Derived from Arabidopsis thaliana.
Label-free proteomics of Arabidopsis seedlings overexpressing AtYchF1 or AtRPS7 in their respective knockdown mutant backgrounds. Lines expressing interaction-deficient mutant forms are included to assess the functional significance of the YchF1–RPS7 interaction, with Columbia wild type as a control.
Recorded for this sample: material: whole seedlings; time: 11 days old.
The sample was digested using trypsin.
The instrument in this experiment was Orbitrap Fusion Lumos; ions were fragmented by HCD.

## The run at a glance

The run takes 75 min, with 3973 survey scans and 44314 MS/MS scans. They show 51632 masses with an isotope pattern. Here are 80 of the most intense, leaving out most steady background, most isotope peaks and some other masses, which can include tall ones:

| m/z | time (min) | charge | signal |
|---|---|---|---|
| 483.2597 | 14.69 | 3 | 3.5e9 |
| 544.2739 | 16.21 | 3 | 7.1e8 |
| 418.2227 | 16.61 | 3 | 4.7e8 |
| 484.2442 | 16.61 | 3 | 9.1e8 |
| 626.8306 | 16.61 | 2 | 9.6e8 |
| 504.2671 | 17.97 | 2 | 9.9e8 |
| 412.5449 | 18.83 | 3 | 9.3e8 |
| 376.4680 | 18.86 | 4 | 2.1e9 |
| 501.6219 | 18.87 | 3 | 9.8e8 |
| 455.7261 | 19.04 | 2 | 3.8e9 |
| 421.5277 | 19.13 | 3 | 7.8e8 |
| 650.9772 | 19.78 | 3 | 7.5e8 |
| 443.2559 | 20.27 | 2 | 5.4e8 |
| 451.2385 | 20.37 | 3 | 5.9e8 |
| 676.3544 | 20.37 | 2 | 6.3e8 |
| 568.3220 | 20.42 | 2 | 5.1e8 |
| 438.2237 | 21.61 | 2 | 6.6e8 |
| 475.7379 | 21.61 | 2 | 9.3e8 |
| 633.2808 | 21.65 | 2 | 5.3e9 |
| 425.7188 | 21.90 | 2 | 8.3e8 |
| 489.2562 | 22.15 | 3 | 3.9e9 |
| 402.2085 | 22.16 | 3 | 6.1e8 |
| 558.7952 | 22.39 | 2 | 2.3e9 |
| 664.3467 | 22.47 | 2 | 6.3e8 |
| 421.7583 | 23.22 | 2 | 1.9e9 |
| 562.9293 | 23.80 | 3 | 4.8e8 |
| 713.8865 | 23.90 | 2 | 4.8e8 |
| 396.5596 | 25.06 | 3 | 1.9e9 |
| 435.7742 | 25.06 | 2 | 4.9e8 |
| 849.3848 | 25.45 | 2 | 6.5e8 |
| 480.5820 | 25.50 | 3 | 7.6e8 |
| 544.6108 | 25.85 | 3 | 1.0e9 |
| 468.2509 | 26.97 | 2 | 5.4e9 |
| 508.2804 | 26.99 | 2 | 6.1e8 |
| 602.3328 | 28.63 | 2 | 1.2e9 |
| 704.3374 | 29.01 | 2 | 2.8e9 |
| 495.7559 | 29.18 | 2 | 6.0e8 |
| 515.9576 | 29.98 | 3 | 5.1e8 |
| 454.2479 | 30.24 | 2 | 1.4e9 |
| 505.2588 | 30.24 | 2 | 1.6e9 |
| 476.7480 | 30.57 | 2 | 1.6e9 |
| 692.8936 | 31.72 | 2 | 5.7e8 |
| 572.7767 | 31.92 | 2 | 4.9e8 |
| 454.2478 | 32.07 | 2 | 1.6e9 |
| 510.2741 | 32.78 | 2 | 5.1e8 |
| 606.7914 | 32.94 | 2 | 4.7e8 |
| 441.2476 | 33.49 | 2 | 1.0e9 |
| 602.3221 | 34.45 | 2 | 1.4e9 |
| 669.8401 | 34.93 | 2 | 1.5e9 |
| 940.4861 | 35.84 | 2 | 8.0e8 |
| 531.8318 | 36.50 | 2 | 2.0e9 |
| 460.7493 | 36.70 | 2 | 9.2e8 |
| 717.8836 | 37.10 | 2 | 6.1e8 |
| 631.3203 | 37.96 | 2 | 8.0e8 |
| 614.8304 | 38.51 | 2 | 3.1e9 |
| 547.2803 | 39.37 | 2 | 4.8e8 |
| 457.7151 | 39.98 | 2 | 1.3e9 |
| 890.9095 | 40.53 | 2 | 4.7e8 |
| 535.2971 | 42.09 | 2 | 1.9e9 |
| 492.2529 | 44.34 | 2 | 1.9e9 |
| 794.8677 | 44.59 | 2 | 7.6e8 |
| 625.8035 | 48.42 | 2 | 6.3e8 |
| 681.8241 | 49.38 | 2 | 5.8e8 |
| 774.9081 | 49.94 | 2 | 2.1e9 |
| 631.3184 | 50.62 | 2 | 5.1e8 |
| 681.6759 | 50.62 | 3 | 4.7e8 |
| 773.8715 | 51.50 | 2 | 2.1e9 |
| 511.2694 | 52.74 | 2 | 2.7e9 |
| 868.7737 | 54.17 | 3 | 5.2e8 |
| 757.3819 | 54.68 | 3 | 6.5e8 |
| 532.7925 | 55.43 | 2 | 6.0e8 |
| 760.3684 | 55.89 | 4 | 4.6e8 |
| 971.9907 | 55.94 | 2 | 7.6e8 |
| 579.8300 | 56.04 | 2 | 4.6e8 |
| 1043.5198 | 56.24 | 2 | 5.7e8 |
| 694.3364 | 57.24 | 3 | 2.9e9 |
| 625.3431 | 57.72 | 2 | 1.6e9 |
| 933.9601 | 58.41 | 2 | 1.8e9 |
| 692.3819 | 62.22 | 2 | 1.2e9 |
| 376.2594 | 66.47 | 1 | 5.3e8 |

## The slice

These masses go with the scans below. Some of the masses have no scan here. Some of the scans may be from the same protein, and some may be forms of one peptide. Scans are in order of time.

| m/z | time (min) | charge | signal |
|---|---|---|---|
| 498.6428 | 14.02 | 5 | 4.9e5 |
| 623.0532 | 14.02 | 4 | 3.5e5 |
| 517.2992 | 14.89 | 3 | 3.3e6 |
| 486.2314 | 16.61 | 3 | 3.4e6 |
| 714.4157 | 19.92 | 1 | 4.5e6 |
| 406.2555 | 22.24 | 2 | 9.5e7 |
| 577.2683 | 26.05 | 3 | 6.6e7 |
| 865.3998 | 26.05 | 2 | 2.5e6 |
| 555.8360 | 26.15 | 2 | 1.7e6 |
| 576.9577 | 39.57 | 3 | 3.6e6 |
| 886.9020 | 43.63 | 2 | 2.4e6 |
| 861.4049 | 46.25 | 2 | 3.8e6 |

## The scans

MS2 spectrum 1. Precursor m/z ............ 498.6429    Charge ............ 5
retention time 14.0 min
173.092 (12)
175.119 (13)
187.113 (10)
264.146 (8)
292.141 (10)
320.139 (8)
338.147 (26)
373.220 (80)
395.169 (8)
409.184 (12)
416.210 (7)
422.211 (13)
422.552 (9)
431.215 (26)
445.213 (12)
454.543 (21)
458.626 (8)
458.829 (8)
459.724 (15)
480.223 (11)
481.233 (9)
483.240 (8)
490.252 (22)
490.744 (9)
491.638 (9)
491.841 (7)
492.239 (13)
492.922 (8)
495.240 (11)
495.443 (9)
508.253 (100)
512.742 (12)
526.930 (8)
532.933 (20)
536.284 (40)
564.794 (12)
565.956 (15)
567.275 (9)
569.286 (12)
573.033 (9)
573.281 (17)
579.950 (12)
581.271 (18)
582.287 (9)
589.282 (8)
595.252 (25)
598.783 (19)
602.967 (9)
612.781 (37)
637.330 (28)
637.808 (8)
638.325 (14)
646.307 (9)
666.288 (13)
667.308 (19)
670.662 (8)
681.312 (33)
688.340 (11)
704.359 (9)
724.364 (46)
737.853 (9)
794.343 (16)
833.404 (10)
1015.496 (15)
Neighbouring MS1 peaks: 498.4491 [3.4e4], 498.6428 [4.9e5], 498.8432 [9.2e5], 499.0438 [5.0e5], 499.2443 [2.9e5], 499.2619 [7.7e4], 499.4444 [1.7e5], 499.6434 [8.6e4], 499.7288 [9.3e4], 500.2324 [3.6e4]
Candidates: {"AEHAADAQVHGHHLPGHSTYPTR": "near certain"}
Source protein: Late embryogenesis abundant protein 18 (LEA18, Q96273)
Matched peaks: y9 2+ = 508.25, y3 = 373.22, y6 = 724.36, y4 = 536.28, b12 2+ = 612.78, b13 2+ = 681.31, y5 = 637.33, b3 = 338.15, y7 2+ = 431.22, b6 = 595.25, b13 3+ = 454.54, y14 3+ = 532.93, b8 = 794.34, y15 3+ = 565.96, y9 = 1015.50, y8 2+ = 459.72, y1 = 175.12, b14 3+ = 492.24, y7-H2O 2+ = 422.21, b7 = 666.29, b4 = 409.18, a2 = 173.09, y10 2+ = 564.79, precursor-NH3 5+ = 495.24, b5 = 480.22, int. PGH = 292.14, y3 2+ = 187.11, y11 3+ = 422.55, precursor-NH3 5+ M+1 = 495.44, b14 2+ = 737.85, int. HAAD = 395.17, b17 3+ = 589.28, b3-H2O = 320.14, y21 5+ = 458.63, y21 5+ M+1 = 458.83, y18 3+ = 670.66

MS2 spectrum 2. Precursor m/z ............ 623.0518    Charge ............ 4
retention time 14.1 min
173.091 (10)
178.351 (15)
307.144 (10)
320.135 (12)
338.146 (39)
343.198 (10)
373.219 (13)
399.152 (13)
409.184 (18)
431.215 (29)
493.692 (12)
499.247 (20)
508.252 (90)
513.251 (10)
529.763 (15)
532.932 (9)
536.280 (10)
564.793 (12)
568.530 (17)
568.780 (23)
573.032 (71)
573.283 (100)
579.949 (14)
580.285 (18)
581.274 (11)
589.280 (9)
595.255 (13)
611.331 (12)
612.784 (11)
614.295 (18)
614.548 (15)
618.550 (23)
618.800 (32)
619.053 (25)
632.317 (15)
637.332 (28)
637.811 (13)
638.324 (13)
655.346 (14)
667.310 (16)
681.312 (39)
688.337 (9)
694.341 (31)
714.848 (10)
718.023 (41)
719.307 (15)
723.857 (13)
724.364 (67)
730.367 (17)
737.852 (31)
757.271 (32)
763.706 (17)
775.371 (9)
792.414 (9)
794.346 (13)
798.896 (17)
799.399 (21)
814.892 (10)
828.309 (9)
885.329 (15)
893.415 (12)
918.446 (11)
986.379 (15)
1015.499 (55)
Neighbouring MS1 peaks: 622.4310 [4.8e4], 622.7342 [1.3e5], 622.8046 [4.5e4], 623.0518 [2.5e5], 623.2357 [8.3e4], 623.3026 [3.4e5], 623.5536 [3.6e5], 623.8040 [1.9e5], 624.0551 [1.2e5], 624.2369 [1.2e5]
The same neutral mass as scan 1, in a different charge state and at about the same time. Recurring here: that scan's y4, y5, y6, y7 2+, y9, y9 2+, y10 2+ and y14 3+.
Candidates: {"AEHAADAQVHGHHLPGHSTYPTR": "near certain"}
Source protein: Late embryogenesis abundant protein 18 (LEA18, Q96273)
Matched peaks: y21 4+ M+1 = 573.28, y9 2+ = 508.25, y21 4+ = 573.03, y6 = 724.36, y9 = 1015.50, y20 3+ = 718.02, b13 2+ = 681.31, b3 = 338.15, precursor-NH3 4+ = 618.80, b14 2+ = 737.85, y19 3+ = 694.34, y7 2+ = 431.22, y5 = 637.33, precursor-NH3 4+ M+1 = 619.05, precursor-H2O 4+ = 618.55, y14 2+ M+1 = 799.40, y9-H2O 2+ = 499.25, b4 = 409.18, y21 3+ = 763.71, y13 2+ = 730.37, y14 2+ = 798.90, y17 3+ = 632.32, b8 = 794.35, b6 = 595.26, y3 = 373.22, b9 = 893.42, y10 2+ = 564.79, b3-H2O = 320.14, b12 2+ = 612.78, y8 = 918.45, y4 = 536.28, a2 = 173.09, b16 2+ = 814.89, y14 3+ = 532.93, b17 3+ = 589.28

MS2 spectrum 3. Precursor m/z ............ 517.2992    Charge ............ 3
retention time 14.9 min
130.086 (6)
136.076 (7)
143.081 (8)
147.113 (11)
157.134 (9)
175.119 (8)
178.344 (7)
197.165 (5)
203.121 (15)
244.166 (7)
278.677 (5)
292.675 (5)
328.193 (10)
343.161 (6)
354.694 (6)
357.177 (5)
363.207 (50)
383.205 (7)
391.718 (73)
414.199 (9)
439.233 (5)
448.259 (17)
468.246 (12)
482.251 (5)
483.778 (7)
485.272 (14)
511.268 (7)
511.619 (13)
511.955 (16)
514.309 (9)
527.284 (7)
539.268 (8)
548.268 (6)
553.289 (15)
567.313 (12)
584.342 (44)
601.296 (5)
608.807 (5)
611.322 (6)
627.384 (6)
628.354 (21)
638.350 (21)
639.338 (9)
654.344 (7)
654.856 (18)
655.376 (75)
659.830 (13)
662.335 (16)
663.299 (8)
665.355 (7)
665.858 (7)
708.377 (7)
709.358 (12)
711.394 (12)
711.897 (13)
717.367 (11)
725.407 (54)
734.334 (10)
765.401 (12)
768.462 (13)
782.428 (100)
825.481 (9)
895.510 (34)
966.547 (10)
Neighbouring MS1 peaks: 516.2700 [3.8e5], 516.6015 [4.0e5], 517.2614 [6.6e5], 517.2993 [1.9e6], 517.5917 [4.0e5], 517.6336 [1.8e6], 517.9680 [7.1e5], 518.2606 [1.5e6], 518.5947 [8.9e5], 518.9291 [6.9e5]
Candidates: {"KIENVAIGPNNRPK": "near certain"}
Source protein: Peptidyl-prolyl cis-trans isomerase CYP22 (CYP22, Q9ZVJ4)
Matched peaks: y7 = 782.43, b6 = 655.38, y7 2+ = 391.72, y6 = 725.41, y6 2+ = 363.21, b5 = 584.34, y8 = 895.51, y5 = 628.35, b6-NH3 = 638.35, y12 2+ = 654.86, y8 2+ = 448.26, precursor-NH3 3+ M+1 = 511.96, b4 = 485.27, y13 2+ M+1 = 711.90, b7 = 768.46, precursor-NH3 3+ = 511.62, b5-NH3 = 567.31, y13 2+ = 711.39, y7-NH3 = 765.40, b4-NH3 = 468.25, y1 = 147.11, y9 = 966.55, b6 2+ = 328.19, b8 = 825.48, y4 = 514.31, int. ENVA = 414.20, y6-NH3 = 708.38, y7-NH3 2+ = 383.21, y2 = 244.17, y9 2+ = 483.78, y1-NH3 = 130.09, a6 = 627.38, y5-NH3 = 611.32, y6-NH3 2+ = 354.69, int. ENV = 343.16, b5 2+ = 292.68, int. IEN = 357.18

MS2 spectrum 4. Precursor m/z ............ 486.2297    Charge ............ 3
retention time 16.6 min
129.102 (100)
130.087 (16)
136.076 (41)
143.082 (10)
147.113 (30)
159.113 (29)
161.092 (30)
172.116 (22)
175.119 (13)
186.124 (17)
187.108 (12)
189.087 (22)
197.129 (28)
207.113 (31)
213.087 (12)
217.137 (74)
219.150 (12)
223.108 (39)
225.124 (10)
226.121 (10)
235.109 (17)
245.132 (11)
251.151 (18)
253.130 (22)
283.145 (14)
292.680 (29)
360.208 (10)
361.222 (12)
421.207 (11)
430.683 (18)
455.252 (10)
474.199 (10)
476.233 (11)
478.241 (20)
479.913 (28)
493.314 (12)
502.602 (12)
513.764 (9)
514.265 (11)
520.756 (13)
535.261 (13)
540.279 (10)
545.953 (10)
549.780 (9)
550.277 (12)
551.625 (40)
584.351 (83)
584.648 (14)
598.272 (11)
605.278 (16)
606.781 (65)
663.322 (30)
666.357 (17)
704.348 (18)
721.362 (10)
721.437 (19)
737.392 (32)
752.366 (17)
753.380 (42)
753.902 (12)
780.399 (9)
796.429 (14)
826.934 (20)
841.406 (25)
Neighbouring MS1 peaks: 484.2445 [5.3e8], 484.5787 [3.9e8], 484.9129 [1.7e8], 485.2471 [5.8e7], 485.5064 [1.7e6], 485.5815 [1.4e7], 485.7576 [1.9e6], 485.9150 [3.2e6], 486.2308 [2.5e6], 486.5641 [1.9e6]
Candidates: {"MLGDAQHVEEAEK": "near certain"}
Source protein: Large ribosomal subunit protein uL1z (RPL10AA, Q8VZB9) (or a close relative)
Matched peaks: y1-H2O = 129.10, a2 = 217.14, y11 2+ = 606.78, y1 = 147.11, y12 2+ = 663.32, y7 = 841.41, y6 = 704.35, y1-NH3 = 130.09, y5 = 605.28, y9 2+ = 520.76, y4 = 476.23, b6-H2O = 598.27, y7 2+ = 421.21, b2 = 245.13

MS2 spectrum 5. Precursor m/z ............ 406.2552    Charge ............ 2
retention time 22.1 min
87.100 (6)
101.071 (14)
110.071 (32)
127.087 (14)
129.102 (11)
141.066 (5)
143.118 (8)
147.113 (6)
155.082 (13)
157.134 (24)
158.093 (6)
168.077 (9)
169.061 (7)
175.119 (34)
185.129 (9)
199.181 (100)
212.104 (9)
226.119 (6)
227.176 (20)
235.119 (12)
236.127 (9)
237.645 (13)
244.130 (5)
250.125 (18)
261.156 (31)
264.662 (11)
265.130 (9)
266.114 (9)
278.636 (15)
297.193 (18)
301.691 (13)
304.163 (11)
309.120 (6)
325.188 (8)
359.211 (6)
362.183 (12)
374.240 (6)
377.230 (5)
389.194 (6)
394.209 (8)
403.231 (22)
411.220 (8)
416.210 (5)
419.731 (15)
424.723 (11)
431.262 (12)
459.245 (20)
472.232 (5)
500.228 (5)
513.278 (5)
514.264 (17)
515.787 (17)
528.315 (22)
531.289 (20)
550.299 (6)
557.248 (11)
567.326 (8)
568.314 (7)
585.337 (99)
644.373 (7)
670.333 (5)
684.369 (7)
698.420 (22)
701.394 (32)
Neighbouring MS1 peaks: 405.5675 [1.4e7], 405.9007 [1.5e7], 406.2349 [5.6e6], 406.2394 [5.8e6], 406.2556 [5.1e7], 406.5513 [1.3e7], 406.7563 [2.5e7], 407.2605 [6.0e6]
Candidates: {"LLGPGLNK": "near certain"}
Source protein: Large ribosomal subunit protein uL1z (RPL10AA, Q8VZB9) (or a close relative)
Matched peaks: a2 = 199.18, y6 = 585.34, y2 = 261.16, y5 = 528.32, y7 = 698.42, b2 = 227.18, y4 = 431.26, y1-H2O = 129.10, y5 2+ = 264.66, int. GPG = 212.10, int. LGPG = 325.19, y6-NH3 = 568.31, y1 = 147.11, y3 = 374.24, y2-NH3 = 244.13

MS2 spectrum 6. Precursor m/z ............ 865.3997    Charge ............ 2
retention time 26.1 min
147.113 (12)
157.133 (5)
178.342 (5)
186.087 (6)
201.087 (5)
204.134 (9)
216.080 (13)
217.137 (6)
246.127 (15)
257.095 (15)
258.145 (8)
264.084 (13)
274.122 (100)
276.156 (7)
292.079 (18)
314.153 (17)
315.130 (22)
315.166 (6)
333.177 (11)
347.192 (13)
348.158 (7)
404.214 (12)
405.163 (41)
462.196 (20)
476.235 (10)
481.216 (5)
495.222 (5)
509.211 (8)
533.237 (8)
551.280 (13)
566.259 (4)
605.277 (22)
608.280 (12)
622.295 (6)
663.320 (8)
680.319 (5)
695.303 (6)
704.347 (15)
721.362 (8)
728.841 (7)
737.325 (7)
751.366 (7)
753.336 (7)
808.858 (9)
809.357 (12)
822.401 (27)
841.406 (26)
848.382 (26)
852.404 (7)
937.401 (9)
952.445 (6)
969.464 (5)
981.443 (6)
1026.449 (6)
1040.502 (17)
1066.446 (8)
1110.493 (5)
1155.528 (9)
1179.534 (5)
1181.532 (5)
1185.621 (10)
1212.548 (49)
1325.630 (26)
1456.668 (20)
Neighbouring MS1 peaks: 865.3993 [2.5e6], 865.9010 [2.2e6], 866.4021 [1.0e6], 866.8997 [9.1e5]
Relative to scan 4, the neutral mass is about 273.12 Da heavier. The peaks in common include that scan's y1, y4, y5, y6, y7 and y12 2+.
Candidates: {"IC(cam)MLGDAQHVEEAEK": "near certain"}
Source protein: Large ribosomal subunit protein uL1z (RPL10AA, Q8VZB9) (or a close relative)
Matched peaks: b2 = 274.12, y11 = 1212.55, b3 = 405.16, y7 = 841.41, y12 = 1325.63, int. DAQ = 315.13, y5 = 605.28, y13 = 1456.67, int. C(cam)M = 292.08, y9 = 1040.50, a2 = 246.13, y6 = 704.35, y3 = 347.19, int. C(cam)M-CO = 264.08, y1 = 147.11, y14 2+ M+1 = 809.36, y4 = 476.24, y10 = 1155.53, y14 2+ = 808.86, y2-H2O = 258.15, y12 2+ = 663.32, y2 = 276.16, y13 2+ = 728.84, y8-NH3 = 952.45, b9 = 1026.45, y8 = 969.46, int. EA = 201.09, int. HVEE = 495.22

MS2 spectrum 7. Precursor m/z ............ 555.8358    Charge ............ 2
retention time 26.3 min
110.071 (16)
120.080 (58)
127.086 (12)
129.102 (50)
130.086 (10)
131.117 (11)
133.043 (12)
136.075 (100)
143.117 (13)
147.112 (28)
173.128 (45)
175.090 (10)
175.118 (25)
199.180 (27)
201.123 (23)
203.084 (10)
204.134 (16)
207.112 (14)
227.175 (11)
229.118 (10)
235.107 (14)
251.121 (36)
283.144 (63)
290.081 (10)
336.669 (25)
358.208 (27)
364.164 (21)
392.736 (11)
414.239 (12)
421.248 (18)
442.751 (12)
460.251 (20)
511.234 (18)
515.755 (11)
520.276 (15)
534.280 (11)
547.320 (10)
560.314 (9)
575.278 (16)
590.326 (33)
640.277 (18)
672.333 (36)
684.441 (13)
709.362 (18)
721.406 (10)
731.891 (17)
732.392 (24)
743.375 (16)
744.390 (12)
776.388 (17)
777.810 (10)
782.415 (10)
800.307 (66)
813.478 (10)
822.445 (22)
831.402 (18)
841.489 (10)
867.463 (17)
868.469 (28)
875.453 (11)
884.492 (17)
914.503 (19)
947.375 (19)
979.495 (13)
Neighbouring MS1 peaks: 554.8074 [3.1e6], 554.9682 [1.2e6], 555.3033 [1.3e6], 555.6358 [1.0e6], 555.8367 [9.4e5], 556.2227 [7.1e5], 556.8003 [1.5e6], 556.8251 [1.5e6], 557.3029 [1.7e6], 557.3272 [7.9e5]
Candidates: {"LLGPGLNK(carb)AGK": "toss-up"}
Source protein: Large ribosomal subunit protein uL1z (RPL10AA, Q8VZB9) (or a close relative), if the peptide is right
Matched peaks: y1-H2O = 129.10, y1 = 147.11, a2 = 199.18, y9 = 884.49, y9-NH3 = 867.46, y2 = 204.13, y8 2+ = 414.24, y9 2+ = 442.75, b2 = 227.18, precursor-NH3 2+ = 547.32, y1-NH3 = 130.09, y5 = 560.31

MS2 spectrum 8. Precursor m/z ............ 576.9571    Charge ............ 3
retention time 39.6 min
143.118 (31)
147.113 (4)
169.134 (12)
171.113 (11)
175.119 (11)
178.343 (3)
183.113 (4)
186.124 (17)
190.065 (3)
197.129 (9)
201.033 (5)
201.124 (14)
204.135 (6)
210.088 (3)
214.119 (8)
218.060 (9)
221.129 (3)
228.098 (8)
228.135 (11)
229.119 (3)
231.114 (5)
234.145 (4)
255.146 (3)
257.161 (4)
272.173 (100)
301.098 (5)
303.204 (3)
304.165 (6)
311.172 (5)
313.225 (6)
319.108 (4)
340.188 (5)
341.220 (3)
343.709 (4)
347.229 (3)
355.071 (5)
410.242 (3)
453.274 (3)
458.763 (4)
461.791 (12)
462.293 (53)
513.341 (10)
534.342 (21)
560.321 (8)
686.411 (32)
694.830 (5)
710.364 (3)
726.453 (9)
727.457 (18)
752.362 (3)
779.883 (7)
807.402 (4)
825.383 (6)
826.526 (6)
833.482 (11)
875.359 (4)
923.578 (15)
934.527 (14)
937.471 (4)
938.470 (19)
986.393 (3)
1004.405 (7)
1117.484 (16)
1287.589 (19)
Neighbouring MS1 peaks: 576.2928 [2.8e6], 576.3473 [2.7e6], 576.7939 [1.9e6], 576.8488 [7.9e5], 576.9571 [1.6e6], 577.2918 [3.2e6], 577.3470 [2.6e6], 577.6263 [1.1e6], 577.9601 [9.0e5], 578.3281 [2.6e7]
Candidates: {"GLGLLESDHGLYSDPR": "very likely"}
Source protein: Peroxidase 31 (PER31, Q9LHA7)
Matched peaks: y2 = 272.17, a2 = 143.12, b2 = 171.11, y1 = 175.12, b3 = 228.14, y14 2+ = 779.88, a4 = 313.23, y12 2+ = 694.83, y7 = 807.40, b4 = 341.22, y2-NH3 = 255.15

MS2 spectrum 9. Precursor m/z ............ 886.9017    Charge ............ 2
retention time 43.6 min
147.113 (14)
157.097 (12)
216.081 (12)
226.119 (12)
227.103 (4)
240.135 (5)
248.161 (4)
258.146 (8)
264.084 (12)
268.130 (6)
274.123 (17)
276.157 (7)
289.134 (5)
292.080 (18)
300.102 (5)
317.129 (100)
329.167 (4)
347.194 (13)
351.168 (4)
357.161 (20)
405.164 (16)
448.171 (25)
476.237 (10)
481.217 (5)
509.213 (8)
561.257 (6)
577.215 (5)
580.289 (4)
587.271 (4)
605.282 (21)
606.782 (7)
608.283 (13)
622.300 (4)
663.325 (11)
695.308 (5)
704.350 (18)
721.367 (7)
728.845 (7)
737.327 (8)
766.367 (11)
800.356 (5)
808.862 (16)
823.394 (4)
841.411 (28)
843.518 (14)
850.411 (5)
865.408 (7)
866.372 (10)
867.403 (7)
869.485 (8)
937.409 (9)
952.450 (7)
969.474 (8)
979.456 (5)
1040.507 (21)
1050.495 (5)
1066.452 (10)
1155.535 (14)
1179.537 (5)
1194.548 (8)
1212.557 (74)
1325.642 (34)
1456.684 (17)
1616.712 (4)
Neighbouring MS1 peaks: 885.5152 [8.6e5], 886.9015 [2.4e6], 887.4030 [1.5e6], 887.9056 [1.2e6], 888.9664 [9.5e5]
Against scan 6, this peptide measures about 43.00 Da heavier. Shared peaks include scan 6's y9, y10, y11, y12, y12 2+, y13, y13 2+ and y14 2+. Moved by the same mass: that scan's b2 to 317.13, b3 to 448.17.
Candidates: {"(carb)-IC(cam)MLGDAQHVEEAEK": "very likely"}
Source protein: Large ribosomal subunit protein uL1z (RPL10AA, Q8VZB9) (or a close relative)
Matched peaks: b2 = 317.13, y11 = 1212.56, y12 = 1325.64, y7 = 841.41, b3 = 448.17, y9 = 1040.51, y5 = 605.28, y6 = 704.35, int. C(cam)M = 292.08, y13 = 1456.68, y14 2+ = 808.86, int. C(cam)ML = 405.16, y10 = 1155.54, y1 = 147.11, y3 = 347.19, b1 = 157.10, int. C(cam)M-CO = 264.08, y12 2+ = 663.33, y4 = 476.24, y11-H2O = 1194.55, y2-H2O = 258.15, y8 = 969.47, y11 2+ = 606.78, y2 = 276.16, y8-NH3 = 952.45, y13 2+ = 728.85, b4 = 561.26, a2 = 289.13, y5-H2O = 587.27, y14 = 1616.71, y7-H2O = 823.39

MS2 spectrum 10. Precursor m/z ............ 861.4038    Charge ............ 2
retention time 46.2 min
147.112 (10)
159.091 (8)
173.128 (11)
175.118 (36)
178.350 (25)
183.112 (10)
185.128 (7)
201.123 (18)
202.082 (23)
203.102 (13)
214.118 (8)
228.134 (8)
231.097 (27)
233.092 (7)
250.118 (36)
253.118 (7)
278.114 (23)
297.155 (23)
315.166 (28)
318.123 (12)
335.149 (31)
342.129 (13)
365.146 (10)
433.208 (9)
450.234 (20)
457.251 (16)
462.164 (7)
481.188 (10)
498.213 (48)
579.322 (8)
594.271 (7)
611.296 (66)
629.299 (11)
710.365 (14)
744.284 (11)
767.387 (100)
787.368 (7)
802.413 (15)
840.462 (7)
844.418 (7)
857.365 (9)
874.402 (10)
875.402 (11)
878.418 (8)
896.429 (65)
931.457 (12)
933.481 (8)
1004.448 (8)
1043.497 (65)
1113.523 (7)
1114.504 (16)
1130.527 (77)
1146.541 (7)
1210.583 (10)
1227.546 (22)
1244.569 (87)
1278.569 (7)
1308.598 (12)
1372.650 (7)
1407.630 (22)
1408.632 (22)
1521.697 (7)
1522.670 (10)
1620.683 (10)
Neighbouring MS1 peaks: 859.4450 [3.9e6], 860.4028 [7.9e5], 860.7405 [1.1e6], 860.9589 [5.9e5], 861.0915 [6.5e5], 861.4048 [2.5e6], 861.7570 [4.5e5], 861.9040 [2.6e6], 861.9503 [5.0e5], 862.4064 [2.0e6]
Candidates: {"LSNYNSFEGVLYC(cam)R": "very likely"}
Matched peaks: y6 = 767.39, y10 = 1244.57, y9 = 1130.53, y4 = 611.30, y7 = 896.43, y8 = 1043.50, y3 = 498.21, y1 = 175.12, int. NY-CO = 250.12, y2 = 335.15, b3 = 315.17, b3-H2O = 297.16, int. SN = 202.08, int. NY = 278.11, y10-NH3 = 1227.55, y11 M+1 = 1408.63, y11 = 1407.63, b2 = 201.12, y5 = 710.37, y2-NH3 = 318.12, a2 = 173.13, y3-NH3 = 481.19, int. SNY = 365.15, b2-H2O = 183.11, int. FEGV = 433.21, y7-H2O = 878.42, y4-NH3 = 594.27

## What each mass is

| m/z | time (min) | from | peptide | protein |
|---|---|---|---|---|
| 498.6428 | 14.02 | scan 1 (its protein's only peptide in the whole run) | AEHAADAQVHGHHLPGHSTYPTR | LEA18 (rests on one peptide) |
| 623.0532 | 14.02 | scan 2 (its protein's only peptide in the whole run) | AEHAADAQVHGHHLPGHSTYPTR | LEA18 (rests on one peptide) |
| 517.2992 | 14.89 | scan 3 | KIENVAIGPNNRPK | CYP22 |
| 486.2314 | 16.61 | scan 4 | MLGDAQHVEEAEK | RPL10AA (or a close relative) |
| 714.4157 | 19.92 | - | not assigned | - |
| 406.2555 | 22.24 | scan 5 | LLGPGLNK | RPL10AA (or a close relative) |
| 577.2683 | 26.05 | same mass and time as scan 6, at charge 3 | IC(cam)MLGDAQHVEEAEK | RPL10AA (or a close relative) |
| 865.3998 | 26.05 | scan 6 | IC(cam)MLGDAQHVEEAEK | RPL10AA (or a close relative) |
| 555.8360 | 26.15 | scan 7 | LLGPGLNK(carb)AGK (only a guess) | RPL10AA (or a close relative), if the peptide is right |
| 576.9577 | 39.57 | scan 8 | GLGLLESDHGLYSDPR | PER31 |
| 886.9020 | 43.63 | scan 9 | (carb)-IC(cam)MLGDAQHVEEAEK | RPL10AA (or a close relative) |
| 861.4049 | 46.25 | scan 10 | LSNYNSFEGVLYC(cam)R | - |

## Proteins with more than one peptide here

- Scans 4, 5, 6 and 9: 3 peptides of Large ribosomal subunit protein uL1z (RPL10AA, Q8VZB9). These scans cover residues 64-78 and 122-129 of its 216 residues. Each could also come from a close relative. Scan 7 may belong here too.